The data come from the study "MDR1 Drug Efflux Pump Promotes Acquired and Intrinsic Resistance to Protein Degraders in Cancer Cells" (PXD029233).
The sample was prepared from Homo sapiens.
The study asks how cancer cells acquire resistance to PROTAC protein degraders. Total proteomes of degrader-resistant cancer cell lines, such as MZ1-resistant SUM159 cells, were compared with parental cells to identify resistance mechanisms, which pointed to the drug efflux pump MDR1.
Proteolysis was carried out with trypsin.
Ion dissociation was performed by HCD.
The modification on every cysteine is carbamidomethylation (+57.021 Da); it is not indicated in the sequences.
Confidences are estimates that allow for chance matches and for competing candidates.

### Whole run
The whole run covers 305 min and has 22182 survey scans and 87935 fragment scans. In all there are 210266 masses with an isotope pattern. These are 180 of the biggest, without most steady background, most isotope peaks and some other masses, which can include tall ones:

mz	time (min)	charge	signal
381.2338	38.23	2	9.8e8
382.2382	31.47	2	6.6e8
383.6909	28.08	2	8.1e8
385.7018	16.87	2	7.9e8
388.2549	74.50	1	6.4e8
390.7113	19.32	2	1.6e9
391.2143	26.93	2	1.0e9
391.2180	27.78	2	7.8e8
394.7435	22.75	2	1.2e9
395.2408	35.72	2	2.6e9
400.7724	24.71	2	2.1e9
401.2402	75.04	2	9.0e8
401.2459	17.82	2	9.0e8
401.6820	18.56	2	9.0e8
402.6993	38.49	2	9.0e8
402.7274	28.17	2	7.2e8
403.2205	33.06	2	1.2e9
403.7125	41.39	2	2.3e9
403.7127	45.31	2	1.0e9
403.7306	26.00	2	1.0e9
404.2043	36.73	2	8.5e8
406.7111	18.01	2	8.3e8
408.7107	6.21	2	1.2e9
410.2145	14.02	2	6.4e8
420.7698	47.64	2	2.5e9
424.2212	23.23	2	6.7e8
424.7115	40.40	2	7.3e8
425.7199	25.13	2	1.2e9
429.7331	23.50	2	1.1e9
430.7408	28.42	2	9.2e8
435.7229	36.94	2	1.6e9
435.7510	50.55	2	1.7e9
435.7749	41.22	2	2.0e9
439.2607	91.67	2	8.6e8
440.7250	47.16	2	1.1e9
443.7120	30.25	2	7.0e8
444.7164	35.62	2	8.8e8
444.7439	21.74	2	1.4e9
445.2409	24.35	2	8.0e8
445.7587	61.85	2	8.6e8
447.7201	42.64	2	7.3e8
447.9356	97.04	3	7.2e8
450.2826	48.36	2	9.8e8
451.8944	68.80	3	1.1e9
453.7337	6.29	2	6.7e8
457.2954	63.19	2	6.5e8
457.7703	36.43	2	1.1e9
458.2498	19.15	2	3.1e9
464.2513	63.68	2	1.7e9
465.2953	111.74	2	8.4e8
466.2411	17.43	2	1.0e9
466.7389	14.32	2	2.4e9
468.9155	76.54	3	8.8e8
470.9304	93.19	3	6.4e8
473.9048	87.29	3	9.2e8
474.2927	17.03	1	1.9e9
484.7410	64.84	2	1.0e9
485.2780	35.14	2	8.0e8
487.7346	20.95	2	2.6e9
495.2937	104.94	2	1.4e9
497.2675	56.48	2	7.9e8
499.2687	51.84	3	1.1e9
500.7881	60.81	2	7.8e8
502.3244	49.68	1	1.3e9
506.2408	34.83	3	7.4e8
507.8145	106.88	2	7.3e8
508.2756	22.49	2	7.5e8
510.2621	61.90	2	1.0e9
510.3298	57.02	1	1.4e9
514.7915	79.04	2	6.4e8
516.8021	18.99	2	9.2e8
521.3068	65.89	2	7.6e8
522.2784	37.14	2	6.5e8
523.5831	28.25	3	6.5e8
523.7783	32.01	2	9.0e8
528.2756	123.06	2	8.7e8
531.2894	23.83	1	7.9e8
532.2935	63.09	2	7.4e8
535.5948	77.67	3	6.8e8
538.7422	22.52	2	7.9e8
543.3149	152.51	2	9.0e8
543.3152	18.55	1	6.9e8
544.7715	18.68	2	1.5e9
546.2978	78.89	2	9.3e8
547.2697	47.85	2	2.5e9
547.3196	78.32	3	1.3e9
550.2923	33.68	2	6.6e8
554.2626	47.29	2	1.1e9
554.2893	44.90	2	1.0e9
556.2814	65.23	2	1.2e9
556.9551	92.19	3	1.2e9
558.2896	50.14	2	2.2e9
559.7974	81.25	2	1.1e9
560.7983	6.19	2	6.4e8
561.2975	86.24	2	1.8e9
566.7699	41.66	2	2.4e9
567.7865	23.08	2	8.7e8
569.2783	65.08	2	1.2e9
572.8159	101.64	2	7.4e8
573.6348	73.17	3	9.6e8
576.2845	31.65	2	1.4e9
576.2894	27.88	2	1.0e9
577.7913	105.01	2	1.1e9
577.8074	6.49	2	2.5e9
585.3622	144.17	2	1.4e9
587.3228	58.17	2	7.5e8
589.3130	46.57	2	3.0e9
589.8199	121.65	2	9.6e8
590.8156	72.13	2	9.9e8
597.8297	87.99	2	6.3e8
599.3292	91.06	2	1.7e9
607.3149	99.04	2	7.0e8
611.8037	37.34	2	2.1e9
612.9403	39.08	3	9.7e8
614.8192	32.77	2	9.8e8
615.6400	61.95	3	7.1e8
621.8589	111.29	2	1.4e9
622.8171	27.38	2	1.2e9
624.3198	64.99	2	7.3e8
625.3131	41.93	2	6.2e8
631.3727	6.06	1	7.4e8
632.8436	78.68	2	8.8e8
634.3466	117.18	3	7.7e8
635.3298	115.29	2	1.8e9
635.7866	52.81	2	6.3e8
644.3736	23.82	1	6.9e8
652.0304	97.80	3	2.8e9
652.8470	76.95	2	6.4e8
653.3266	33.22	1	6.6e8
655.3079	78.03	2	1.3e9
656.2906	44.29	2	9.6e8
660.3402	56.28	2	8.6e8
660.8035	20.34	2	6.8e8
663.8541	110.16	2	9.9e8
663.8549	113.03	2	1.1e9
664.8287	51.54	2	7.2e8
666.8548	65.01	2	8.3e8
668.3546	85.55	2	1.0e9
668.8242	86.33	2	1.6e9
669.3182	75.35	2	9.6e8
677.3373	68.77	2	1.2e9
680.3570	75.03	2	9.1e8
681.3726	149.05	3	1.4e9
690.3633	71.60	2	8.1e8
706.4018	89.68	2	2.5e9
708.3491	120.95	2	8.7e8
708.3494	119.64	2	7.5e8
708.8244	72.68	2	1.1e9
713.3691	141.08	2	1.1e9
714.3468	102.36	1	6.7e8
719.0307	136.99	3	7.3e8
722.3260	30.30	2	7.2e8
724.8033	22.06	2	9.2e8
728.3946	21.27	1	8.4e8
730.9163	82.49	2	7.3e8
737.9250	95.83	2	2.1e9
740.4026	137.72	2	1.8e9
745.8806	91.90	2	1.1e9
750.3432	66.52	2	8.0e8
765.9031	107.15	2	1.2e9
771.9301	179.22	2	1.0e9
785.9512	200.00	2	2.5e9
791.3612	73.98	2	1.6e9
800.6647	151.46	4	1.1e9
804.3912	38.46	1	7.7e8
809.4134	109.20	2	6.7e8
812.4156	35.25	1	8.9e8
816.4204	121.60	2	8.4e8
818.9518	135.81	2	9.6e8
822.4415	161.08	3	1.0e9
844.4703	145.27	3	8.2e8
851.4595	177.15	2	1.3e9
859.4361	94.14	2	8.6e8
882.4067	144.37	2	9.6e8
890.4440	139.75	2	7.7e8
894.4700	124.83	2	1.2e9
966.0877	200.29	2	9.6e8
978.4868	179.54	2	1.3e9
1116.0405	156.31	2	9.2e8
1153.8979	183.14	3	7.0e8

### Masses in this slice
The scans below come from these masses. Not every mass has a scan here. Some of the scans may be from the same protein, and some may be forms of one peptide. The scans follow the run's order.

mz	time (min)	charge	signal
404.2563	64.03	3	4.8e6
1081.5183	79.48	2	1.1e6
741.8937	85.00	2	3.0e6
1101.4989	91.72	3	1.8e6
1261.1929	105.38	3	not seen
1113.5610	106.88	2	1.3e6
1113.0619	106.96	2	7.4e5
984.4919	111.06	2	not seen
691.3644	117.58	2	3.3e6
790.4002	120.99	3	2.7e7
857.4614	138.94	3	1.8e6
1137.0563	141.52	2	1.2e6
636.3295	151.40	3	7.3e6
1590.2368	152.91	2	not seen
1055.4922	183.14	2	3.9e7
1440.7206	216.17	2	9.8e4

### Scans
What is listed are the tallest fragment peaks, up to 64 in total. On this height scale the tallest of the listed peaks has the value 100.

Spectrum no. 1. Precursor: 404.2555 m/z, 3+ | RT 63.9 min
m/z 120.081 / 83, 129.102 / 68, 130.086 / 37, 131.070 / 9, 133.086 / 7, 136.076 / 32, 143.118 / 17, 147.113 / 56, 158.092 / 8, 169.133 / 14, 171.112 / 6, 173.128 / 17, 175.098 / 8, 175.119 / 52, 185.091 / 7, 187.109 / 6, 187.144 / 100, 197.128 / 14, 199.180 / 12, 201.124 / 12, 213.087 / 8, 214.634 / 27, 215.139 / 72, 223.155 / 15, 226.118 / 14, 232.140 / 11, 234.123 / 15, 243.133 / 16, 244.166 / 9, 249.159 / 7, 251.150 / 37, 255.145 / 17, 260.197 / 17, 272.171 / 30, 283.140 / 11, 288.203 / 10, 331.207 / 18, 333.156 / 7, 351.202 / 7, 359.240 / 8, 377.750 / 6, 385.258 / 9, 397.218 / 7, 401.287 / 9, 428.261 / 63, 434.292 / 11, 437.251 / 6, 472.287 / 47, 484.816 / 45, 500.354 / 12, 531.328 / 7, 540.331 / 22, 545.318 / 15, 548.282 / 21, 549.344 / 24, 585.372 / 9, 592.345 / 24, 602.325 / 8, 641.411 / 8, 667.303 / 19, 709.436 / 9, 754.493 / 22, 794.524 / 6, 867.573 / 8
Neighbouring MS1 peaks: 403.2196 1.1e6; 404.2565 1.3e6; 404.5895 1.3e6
ID: LETLLRPQLK (high, 99%)
From: Synaptojanin-2 (SYNJ2, O15056)
Identified fragments:
129.102  y1-H2O
130.086  y1-NH3
147.113  y1
215.139  a2
243.133  b2
260.197  y2
377.750  y6(2+)
434.292  y7(2+)
484.816  y8(2+)
540.331  y9-H2O(2+)
641.411  y5
754.493  y6
867.573  y7

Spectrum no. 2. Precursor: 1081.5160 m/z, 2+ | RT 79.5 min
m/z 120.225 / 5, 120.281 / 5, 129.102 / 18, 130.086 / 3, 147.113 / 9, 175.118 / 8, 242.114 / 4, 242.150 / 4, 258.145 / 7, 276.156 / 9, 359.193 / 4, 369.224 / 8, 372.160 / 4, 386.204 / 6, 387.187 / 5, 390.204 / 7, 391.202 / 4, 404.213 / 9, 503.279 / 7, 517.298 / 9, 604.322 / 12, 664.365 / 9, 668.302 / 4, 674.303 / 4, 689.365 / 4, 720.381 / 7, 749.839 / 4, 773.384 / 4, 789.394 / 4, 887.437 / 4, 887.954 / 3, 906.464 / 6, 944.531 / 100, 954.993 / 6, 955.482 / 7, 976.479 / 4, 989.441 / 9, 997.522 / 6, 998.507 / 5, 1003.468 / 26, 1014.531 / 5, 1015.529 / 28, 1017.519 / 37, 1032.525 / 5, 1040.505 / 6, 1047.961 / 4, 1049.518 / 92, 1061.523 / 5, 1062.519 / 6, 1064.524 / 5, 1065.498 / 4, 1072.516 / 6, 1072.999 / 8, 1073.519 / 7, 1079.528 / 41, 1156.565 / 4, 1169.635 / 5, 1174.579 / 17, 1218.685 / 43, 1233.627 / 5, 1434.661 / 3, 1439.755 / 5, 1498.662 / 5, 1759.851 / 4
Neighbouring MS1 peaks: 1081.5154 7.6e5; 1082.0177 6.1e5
ID: RQAFTPSSTM[+15.9949]M[+15.9949]EVFLQEK (high, 99%)
From: Ubiquitin-associated protein 2-like (UBAP2L, Q14157)
Identified fragments:
129.102  y1-H2O
130.086  y1-NH3
147.113  y1
258.145  y2-H2O
276.156  y2
386.204  y3-H2O
387.187  y3-NH3
404.213  y3
503.279  b4
517.298  y4
604.322  b5
664.365  y5
749.839  b13(2+)
976.479  b9
1003.468  y17(2+)
1049.518  prec-CH4SO(2+)
1072.516  prec-H2O(2+)
1072.999  prec-NH3(2+)
1434.661  b13-CH4SO
1498.662  b13

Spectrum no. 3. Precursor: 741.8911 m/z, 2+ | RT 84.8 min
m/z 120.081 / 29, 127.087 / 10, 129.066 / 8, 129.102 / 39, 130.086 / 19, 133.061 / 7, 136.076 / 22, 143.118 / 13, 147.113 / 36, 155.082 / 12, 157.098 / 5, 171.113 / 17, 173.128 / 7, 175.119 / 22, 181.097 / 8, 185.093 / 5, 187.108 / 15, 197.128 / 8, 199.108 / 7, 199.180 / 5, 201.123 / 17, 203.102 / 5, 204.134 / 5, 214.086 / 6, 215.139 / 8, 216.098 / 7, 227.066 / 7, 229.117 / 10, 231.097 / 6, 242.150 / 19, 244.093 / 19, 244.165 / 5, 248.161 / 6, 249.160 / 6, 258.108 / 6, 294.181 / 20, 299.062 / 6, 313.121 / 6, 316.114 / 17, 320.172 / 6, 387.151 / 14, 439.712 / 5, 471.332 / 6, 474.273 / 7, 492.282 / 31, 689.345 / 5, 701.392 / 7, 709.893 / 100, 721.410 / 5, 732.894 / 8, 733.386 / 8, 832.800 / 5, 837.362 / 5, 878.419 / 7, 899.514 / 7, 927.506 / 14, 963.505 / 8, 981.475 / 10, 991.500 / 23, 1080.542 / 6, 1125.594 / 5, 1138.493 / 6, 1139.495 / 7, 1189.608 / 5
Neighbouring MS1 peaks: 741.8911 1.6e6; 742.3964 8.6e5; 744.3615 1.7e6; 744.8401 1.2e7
ID: RYPLSGM[+15.9949]GLPTFK (fairly high, 90%)
From: Alkyldihydroxyacetonephosphate synthase, peroxisomal (AGPS, O00116)
Identified fragments:
120.081  imm(F)
129.102  y1-H2O
130.086  y1-NH3
136.076  imm(Y)
147.113  y1
294.181  y2
320.172  b2
439.712  b8(2+)
474.273  y4-H2O
492.282  y4
709.893  prec-CH4SO(2+)
733.386  prec-NH3(2+)
878.419  b8
927.506  b9-CH4SO
963.505  a9
991.500  b9
1189.608  b11

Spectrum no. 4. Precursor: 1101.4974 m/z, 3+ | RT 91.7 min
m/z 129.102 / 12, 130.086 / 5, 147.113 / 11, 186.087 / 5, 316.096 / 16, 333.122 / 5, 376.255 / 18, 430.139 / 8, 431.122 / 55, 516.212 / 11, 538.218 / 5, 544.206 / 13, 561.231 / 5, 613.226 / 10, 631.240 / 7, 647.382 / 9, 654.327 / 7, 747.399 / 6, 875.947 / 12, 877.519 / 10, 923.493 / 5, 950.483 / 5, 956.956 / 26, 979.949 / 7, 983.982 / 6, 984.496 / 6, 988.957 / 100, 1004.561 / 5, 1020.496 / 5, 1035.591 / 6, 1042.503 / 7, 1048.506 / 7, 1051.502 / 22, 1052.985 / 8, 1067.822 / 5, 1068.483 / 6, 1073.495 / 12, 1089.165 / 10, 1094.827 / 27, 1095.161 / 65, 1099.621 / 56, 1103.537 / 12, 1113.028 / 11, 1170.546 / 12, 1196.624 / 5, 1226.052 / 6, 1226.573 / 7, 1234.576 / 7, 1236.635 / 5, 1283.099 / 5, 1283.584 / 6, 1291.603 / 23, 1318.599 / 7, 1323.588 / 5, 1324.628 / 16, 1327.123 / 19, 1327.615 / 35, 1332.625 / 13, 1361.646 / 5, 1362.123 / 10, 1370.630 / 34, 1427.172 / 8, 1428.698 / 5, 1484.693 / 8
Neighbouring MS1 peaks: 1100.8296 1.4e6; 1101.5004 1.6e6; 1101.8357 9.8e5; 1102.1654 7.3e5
ID: QGM[+15.9949]DLSANQDEETDQETFQLEIDRDTKK as its M+2 isotope (high, 98%)
From: Fascin (FSCN1, Q16658)
Identified fragments:
129.102  y1-H2O
130.086  y1-NH3
147.113  y1
186.087  b2
316.096  b3-NH3
333.122  b3
376.255  y3
430.139  b4-H2O
431.122  b4-NH3
544.206  b5-NH3
561.231  b5
631.240  b6-NH3
647.382  y5
747.399  y12(2+)
875.947  y14(2+)
983.982  y16(2+)
1048.506  y17(2+)
1094.827  prec-H2O(3+)
1095.161  prec-NH3(3+)
1099.621  y9-H2O
1113.028  y18(2+)
1170.546  y19(2+)
1226.052  y20-NH3(2+)
1234.576  y20(2+)
1291.603  y21(2+)
1318.599  y22-NH3(2+)
1327.123  y22(2+)
1327.615  y22(2+) M+1
1362.123  y23-NH3(2+)
1370.630  y23(2+)
1427.172  y24(2+)
1484.693  y25(2+)

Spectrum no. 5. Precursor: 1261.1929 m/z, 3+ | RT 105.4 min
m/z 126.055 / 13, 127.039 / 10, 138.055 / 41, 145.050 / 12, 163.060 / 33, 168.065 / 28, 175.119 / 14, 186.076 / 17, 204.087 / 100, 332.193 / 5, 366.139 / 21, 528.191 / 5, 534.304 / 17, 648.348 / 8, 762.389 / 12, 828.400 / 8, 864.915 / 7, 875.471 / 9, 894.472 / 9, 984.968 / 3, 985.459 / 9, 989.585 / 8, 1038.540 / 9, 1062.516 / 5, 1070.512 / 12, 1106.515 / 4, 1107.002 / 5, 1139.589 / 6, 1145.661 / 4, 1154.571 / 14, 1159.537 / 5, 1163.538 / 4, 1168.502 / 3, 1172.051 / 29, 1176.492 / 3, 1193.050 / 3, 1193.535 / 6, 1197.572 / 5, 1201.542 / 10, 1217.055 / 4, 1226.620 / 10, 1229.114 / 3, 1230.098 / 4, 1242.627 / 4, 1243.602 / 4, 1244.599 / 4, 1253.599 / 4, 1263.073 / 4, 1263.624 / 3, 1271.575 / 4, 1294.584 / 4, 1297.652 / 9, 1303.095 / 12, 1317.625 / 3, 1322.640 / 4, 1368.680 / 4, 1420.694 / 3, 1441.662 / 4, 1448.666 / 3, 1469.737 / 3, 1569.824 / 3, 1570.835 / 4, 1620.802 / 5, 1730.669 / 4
ID: M[+15.9949]DPPCTN[+1378.4757]TTAASTYLNNPYVR as its M+1 isotope (fairly high, 90%)
From: Lysosomal protective protein (CTSA, P10619)
Identified fragments:
138.055  HexNAc fragment
168.065  HexNAc-2H2O
175.119  y1
186.076  HexNAc-H2O
204.087  HexNAc
366.139  HexHexNAc
528.191  Hex2HexNAc
534.304  y4
648.348  y5
762.389  y6
875.471  y7
1038.540  y8
1070.512  y19(2+)
1139.589  y9
1201.542  Y0(2+)
1226.620  y10
1297.652  y11
1303.095  Y1(2+)
1368.680  y12
1469.737  y13

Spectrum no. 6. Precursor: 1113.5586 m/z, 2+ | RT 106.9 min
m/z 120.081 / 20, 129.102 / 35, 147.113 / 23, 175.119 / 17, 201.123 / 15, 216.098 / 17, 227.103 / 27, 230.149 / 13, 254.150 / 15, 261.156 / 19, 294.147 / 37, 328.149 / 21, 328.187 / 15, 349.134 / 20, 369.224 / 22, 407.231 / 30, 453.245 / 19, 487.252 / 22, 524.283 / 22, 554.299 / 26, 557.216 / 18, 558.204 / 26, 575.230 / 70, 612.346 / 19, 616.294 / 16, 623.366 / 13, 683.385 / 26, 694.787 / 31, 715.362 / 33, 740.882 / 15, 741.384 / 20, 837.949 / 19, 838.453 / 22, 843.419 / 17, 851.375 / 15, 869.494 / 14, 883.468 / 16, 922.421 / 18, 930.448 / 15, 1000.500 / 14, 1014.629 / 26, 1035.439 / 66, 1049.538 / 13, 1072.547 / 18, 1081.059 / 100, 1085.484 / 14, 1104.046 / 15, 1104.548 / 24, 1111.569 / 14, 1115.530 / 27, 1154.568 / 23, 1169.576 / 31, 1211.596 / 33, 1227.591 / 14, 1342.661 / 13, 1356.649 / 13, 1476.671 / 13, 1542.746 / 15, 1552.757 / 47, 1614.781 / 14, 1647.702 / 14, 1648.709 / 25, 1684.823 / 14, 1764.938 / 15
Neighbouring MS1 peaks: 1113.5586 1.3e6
ID: KNGQLAASVETAGDSELFLM[+15.9949]K as its M+1 isotope (high, 99%)
From: Fascin (FSCN1, Q16658)
Identified fragments:
120.081  imm(F)
129.102  y1-H2O
147.113  y1
230.149  y2-CH4SO
294.147  y2
407.231  y3
524.283  b5-NH3
554.299  y4
612.346  b6
683.385  b7
715.362  b15(2+)
869.494  b9
883.468  y7
1081.059  prec-CH4SO(2+)
1104.046  prec-H2O(2+)
1104.548  prec-NH3(2+)
1227.591  y11
1342.661  b14
1356.649  y12
1542.746  y14
1684.823  y16

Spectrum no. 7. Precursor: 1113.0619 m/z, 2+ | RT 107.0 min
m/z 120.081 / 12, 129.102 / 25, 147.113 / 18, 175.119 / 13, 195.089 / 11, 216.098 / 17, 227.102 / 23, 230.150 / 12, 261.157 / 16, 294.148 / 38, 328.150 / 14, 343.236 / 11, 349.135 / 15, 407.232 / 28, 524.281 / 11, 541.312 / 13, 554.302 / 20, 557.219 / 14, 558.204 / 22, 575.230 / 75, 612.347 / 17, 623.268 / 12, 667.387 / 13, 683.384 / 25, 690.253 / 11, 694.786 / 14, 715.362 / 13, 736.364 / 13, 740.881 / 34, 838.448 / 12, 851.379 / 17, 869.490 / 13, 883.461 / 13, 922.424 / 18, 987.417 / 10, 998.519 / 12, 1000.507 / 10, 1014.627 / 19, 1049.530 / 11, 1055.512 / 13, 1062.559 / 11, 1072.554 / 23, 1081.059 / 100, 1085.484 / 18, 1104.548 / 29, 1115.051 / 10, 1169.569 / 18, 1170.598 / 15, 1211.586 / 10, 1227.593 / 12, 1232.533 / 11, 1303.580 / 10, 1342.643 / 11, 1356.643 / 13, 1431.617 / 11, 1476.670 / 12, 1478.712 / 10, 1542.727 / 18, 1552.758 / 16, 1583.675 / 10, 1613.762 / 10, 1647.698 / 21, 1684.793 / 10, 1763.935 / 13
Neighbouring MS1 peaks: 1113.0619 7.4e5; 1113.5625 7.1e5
ID: KNGQLAASVETAGDSELFLM[+15.9949]K (high, 99%)
From: Fascin (FSCN1, Q16658)
Identified fragments:
120.081  imm(F)
129.102  y1-H2O
147.113  y1
230.150  y2-CH4SO
294.148  y2
343.236  y3-CH4SO
407.232  y3
524.281  b5-NH3
541.312  b5
554.302  y4
612.347  b6
667.387  y5
683.384  b7
715.362  b15(2+)
869.490  b9
883.461  y7
998.519  b10
1055.512  y9
1081.059  prec-CH4SO(2+)
1104.548  prec-NH3(2+)
1170.598  b12
1227.593  y11
1342.643  b14
1356.643  y12
1542.727  y14
1613.762  y15
1684.793  y16

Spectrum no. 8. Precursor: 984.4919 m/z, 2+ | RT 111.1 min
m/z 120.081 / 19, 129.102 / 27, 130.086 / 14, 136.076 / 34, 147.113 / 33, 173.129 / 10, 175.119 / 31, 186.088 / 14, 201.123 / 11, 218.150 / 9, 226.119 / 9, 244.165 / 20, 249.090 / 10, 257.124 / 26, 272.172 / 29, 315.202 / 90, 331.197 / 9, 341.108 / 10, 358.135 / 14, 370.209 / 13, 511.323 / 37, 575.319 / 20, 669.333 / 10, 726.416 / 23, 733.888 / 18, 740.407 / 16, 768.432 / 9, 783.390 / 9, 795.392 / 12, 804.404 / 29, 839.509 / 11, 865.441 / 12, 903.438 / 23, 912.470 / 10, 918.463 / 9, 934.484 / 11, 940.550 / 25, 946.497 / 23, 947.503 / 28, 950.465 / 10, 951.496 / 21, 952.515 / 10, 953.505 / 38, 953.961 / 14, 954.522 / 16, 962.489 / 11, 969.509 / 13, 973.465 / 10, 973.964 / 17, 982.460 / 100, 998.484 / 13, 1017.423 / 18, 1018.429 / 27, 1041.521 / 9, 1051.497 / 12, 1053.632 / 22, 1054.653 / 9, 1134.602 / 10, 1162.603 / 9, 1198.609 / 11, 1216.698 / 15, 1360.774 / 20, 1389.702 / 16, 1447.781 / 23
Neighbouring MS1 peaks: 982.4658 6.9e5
ID: ANGDYSGSYLTLSQPVPAK (high, 99%)
From: Pleckstrin homology-like domain family B member 2 (PHLDB2, Q86SQ0)
Identified fragments:
129.102  y1-H2O
130.086  y1-NH3
136.076  imm(Y)
147.113  y1
186.088  b2
201.123  y2-NH3
218.150  y2
315.202  y3
341.108  b4-NH3
358.135  b4
511.323  y5
726.416  y7
839.509  y8
940.550  y9
1053.632  y10
1216.698  y11
1447.781  y14

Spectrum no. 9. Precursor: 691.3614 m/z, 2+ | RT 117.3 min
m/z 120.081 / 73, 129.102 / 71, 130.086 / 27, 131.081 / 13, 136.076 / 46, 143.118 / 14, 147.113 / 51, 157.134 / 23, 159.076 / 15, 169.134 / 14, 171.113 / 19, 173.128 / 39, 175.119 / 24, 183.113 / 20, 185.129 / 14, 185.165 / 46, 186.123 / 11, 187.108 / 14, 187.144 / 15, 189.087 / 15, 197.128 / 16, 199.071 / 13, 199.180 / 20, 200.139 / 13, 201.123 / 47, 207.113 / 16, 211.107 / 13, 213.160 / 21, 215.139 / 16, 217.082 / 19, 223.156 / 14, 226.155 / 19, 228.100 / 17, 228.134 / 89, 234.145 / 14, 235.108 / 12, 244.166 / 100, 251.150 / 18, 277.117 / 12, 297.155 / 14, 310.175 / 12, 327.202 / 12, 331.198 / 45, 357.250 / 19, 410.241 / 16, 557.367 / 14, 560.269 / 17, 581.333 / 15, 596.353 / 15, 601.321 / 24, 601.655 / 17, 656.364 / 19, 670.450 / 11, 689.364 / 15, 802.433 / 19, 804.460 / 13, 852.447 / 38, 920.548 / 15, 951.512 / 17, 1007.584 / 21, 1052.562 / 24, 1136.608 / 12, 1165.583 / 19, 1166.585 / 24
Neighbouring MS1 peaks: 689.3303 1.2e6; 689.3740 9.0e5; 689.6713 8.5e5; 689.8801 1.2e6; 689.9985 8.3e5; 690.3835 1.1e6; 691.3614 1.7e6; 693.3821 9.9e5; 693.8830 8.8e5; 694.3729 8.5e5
ID: ASSESSYLSILPK (fairly high, 90%)
From: Pleckstrin homology-like domain family B member 2 (PHLDB2, Q86SQ0)
Identified fragments:
129.102  y1-H2O
130.086  y1-NH3
131.081  a2
136.076  imm(Y)
147.113  y1
159.076  b2
226.155  y2-H2O
228.100  b3-H2O
244.166  y2
357.250  y3
557.367  y5
670.450  y6
920.548  y8
1007.584  y9
1136.608  y10

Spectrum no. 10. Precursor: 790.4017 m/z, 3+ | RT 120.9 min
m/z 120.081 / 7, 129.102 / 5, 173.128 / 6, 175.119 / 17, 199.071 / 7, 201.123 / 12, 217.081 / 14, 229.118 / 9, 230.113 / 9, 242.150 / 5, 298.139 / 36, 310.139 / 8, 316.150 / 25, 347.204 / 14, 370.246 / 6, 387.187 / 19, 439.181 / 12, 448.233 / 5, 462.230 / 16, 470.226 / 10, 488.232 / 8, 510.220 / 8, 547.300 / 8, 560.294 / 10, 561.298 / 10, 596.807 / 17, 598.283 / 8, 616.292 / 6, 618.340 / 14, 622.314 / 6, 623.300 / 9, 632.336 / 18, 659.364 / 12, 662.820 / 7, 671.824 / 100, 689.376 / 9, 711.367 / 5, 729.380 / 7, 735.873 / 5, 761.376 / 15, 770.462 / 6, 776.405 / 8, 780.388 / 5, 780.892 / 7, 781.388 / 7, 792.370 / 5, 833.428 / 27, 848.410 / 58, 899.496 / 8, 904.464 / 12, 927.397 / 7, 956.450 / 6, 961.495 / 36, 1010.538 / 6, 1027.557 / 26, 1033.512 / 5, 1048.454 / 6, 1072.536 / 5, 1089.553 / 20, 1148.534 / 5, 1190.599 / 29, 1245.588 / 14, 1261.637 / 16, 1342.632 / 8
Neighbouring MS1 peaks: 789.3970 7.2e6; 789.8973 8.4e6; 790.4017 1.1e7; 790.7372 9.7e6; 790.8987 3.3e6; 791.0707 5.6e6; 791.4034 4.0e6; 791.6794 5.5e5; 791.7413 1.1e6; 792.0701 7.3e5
ID: KQIWTLEQPPDEAGSAAVCLR (high, 99%)
From: Fascin (FSCN1, Q16658)
Identified fragments:
120.081  b2-H2O(2+)
175.119  y1
230.113  int(SAA)
242.150  int(QI)
310.139  int(PPD)
370.246  b3
439.181  int(PPDE)
448.233  y3
510.220  int(PPDEA)
547.300  y4
618.340  y5
623.300  y12(2+)
662.820  y13-H2O(2+)
671.824  y13(2+)
689.376  y6
770.462  b6
776.405  y7
833.428  y8
848.410  y16-NH3(2+)
899.496  b7
904.464  y9
961.495  b18(2+)
1010.538  b8-NH3
1027.557  b8
1033.512  y10
1148.534  y11
1245.588  y12
1342.632  y13

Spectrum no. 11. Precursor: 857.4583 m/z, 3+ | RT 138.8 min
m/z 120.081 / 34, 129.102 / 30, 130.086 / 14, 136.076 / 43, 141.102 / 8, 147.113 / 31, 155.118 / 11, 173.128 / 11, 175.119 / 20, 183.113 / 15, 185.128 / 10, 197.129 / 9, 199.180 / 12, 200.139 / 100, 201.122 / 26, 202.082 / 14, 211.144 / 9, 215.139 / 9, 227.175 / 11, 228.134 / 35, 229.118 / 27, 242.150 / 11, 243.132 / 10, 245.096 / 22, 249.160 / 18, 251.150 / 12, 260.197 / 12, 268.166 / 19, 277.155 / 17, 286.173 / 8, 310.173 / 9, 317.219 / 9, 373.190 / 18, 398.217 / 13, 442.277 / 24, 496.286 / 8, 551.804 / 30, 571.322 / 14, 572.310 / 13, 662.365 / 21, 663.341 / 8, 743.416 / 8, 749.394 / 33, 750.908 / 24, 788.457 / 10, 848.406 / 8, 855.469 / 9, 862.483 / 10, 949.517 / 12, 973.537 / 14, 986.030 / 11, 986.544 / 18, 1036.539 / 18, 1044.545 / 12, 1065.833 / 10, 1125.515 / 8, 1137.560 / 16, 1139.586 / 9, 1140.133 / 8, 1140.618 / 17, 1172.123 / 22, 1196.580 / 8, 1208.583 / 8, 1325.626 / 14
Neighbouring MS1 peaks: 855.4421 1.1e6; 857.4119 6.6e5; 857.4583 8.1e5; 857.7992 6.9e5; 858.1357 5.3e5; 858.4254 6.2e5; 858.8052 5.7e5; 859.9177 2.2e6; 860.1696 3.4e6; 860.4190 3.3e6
ID: NIPM[+15.9949]KPPTPLLNTTSSLSGYPLGR (fairly high, 90%)
From: Pleckstrin homology-like domain family B member 2 (PHLDB2, Q86SQ0)
Identified fragments:
136.076  imm(Y)
175.119  y1
200.139  a2
228.134  b2
268.166  int(PLG)
373.190  int(PM[+15.9949]K)
442.277  y4
662.365  y6
749.394  y7
862.483  y8
949.517  y9
986.030  y19(2+)
1036.539  y10
1172.123  y22(2+)

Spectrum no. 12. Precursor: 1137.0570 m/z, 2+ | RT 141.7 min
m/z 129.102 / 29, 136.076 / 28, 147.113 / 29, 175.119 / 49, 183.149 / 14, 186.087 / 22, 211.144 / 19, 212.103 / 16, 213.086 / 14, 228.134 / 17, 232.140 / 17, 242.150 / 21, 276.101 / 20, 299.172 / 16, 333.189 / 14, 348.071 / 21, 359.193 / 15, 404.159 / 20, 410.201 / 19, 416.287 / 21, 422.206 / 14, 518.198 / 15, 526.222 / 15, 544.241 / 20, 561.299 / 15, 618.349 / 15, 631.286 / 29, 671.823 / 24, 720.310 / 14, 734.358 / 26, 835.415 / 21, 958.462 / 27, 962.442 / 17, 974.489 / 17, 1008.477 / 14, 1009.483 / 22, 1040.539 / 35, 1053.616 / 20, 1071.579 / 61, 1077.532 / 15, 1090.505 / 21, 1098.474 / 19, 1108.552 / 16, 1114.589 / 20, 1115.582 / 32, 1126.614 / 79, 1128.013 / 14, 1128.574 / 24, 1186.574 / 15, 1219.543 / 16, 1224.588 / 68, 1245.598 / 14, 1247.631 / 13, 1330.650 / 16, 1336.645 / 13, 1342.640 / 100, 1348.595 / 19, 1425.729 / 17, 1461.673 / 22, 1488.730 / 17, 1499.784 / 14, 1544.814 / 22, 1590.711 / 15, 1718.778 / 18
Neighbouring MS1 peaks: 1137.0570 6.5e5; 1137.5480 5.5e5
ID: QIW[+31.9898]TLEQPPDEAGSAAVCLR (low, 40%)
From: Fascin (FSCN1, Q16658), if the peptide is right
Identified fragments:
175.119  y1
242.150  b2
544.241  b4-NH3
671.823  y13(2+)
1245.598  y12
1342.640  y13

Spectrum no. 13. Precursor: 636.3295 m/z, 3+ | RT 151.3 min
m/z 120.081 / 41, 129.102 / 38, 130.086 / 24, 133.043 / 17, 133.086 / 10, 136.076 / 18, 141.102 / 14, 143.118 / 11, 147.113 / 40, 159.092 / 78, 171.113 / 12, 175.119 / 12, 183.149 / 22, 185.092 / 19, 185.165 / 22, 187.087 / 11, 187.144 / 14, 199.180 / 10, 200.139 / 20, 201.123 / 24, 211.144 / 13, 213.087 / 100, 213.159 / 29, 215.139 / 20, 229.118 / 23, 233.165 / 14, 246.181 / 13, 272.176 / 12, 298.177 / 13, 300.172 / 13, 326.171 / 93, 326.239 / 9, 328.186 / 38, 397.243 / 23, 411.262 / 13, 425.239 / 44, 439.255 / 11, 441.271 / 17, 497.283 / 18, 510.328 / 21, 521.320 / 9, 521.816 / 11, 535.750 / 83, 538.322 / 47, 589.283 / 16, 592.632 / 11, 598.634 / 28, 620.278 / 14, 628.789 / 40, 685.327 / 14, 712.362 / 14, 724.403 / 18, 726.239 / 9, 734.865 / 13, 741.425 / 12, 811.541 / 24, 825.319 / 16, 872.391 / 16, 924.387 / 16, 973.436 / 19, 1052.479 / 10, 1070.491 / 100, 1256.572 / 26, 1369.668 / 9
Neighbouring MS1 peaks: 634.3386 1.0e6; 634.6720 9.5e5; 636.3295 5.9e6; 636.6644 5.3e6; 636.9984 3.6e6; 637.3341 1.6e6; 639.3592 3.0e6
ID: IPDIVLWPTCHDDVVK (high, 99%)
From: Alkyldihydroxyacetonephosphate synthase, peroxisomal (AGPS, O00116)
Identified fragments:
129.102  y1-H2O
130.086  y1-NH3
133.043  imm(C(cam))
147.113  y1
159.092  imm(W)
183.149  a2
185.092  int(PD-CO)
185.165  int(IV-CO)
201.123  int(DI-CO)
211.144  b2
213.087  int(PD)
213.159  int(IV)
229.118  int(DI)
246.181  y2
272.176  int(LW-CO)
298.177  a3
300.172  int(LW)
326.171  b3
328.186  int(DIV)
411.262  a4
425.239  int(PDIV)
439.255  b4
441.271  int(DIVL)
510.328  a5
535.750  y9(2+)
538.322  b5
598.634  y15(3+)
620.278  y10-NH3(2+)
628.789  y10(2+)
685.327  y11(2+)
712.362  y6
724.403  int(PDIVLW)
734.865  y12(2+)
872.391  y7
973.436  y8
1052.479  y9-H2O
1070.491  y9
1256.572  y10

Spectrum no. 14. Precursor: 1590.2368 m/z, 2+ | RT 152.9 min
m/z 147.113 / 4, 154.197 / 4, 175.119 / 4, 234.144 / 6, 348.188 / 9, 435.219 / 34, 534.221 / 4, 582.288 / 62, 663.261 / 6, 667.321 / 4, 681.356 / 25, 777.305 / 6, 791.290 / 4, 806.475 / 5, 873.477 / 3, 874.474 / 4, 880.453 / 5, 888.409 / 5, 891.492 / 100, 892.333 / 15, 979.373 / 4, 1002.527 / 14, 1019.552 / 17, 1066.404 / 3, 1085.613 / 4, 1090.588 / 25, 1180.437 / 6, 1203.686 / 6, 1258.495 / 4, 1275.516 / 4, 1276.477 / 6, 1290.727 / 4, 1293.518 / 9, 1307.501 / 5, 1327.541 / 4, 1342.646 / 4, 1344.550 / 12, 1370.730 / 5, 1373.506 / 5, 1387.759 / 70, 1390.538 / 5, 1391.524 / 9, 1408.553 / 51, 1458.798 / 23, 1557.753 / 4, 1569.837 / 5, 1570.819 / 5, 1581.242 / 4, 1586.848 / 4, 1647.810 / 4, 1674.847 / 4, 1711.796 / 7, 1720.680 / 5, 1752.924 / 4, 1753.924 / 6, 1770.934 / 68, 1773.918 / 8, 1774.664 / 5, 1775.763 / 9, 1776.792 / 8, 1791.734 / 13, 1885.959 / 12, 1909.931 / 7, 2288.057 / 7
ID: TPSTM[+15.9949]ENDSSNLDPSQAPSLAQPLVFSNSK as its M+1 isotope (high, 98%)
From: Ubiquitin-associated protein 2-like (UBAP2L, Q14157)
Identified fragments:
147.113  y1
234.144  y2
348.188  y3
435.219  y4
534.221  b5
582.288  y5
663.261  b6
681.356  y6
777.305  b7
873.477  y8-H2O
874.474  y8-NH3
891.492  y8
892.333  b8
979.373  b9
1002.527  y9-NH3
1019.552  y9
1066.404  b10
1090.588  y10
1180.437  b11
1203.686  y11
1275.516  b12-H2O
1293.518  b12
1344.550  b13-CH4SO
1370.730  y13-NH3
1387.759  y13
1390.538  b13-H2O
1391.524  b13-NH3
1408.553  b13
1458.798  y14
1557.753  prec-CH4SO(2+)
1569.837  y15-NH3
1581.242  prec-NH3(2+)
1586.848  y15
1720.680  b16
1752.924  y17-H2O
1753.924  y17-NH3
1770.934  y17
1791.734  b17
1885.959  y18

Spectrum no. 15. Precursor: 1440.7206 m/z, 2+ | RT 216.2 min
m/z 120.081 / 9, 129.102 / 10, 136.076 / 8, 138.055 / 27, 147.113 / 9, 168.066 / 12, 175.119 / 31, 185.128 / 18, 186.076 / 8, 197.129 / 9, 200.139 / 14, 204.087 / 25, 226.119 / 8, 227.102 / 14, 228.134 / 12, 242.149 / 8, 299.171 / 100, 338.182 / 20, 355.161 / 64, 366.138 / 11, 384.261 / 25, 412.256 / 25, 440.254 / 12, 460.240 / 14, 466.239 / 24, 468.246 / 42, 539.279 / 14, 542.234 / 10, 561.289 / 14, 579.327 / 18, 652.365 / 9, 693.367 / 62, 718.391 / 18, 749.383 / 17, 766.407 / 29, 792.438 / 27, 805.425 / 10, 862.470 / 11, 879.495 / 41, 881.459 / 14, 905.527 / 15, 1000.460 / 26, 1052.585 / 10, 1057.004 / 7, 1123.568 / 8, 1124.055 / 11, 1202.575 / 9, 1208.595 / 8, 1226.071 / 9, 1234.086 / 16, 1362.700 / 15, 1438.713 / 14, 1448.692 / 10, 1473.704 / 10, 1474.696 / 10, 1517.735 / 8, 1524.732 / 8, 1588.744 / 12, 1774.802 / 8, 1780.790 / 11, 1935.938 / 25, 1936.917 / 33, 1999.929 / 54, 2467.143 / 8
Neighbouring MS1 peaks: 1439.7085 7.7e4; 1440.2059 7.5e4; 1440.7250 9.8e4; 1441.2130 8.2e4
ID: ALNIPEQLPQWDM[+15.9949]CNFLVNLQYR as its M+2 isotope (high, 99%)
From: Lysosomal protective protein (CTSA, P10619)
Identified fragments:
120.081  imm(F)
136.076  imm(Y)
175.119  y1
185.128  b2
200.139  int(LN-CO)
226.119  int(PQ)
227.102  int(PE)
228.134  int(LN)
242.149  int(QL)
299.171  b3
338.182  y2
355.161  int(PEQ)
384.261  a4
412.256  b4
466.239  y3
468.246  int(IPEQ)
579.327  y4
693.367  y5
749.383  b7-NH3
766.407  b7
792.438  y6
862.470  b8-NH3
879.495  b8
905.527  y7
1000.460  y15(2+)
1052.585  y8
1057.004  y16(2+)
1234.086  y19(2+)
1473.704  y11
1474.696  y11 M+1
1524.732  y12-CH4SO
1588.744  y12
1774.802  y13
1999.929  y15
2467.143  y19

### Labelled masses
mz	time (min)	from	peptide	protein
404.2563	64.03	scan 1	LETLLRPQLK	SYNJ2
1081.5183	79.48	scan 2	RQAFTPSSTM[+15.9949]M[+15.9949]EVFLQEK	UBAP2L
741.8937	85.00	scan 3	RYPLSGM[+15.9949]GLPTFK	AGPS
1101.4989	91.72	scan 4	QGM[+15.9949]DLSANQDEETDQETFQLEIDRDTKK as its M+2 isotope	FSCN1
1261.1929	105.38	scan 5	M[+15.9949]DPPCTN[+1378.4757]TTAASTYLNNPYVR as its M+1 isotope	CTSA
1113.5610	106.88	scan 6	KNGQLAASVETAGDSELFLM[+15.9949]K as its M+1 isotope	FSCN1
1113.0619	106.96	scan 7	KNGQLAASVETAGDSELFLM[+15.9949]K	FSCN1
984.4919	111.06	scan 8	ANGDYSGSYLTLSQPVPAK	PHLDB2
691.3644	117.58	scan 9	ASSESSYLSILPK	PHLDB2
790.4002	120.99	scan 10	KQIWTLEQPPDEAGSAAVCLR	FSCN1
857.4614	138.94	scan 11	NIPM[+15.9949]KPPTPLLNTTSSLSGYPLGR	PHLDB2
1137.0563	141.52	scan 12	QIW[+31.9898]TLEQPPDEAGSAAVCLR (only a guess)	FSCN1, if the peptide is right
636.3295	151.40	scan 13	IPDIVLWPTCHDDVVK	AGPS
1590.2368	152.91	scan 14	TPSTM[+15.9949]ENDSSNLDPSQAPSLAQPLVFSNSK as its M+1 isotope	UBAP2L
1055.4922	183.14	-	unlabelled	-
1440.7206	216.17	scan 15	ALNIPEQLPQWDM[+15.9949]CNFLVNLQYR as its M+2 isotope	CTSA

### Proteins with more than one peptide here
- Scans 2 and 14: 2 peptides of Ubiquitin-associated protein 2-like (UBAP2L, Q14157). These scans cover residues 291-320 and 421-438 of its 1087 residues.
- Scans 3 and 13: 2 peptides of Alkyldihydroxyacetonephosphate synthase, peroxisomal (AGPS, O00116). These scans cover residues 117-129 and 205-220 of its 658 residues.
- Scans 4, 6, 7 and 10: 3 peptides of Fascin (FSCN1, Q16658). These scans cover residues 43-63, 277-304 and 359-379 of its 493 residues. Scan 12 may belong here too.
- Scans 5 and 15: 2 peptides of Lysosomal protective protein (CTSA, P10619). These scans cover residues 327-347 and 349-371 of its 480 residues.
- Scans 8, 9 and 11: 3 peptides of Pleckstrin homology-like domain family B member 2 (PHLDB2, Q86SQ0). These scans cover residues 51-69, 102-125 and 561-573 of its 1253 residues.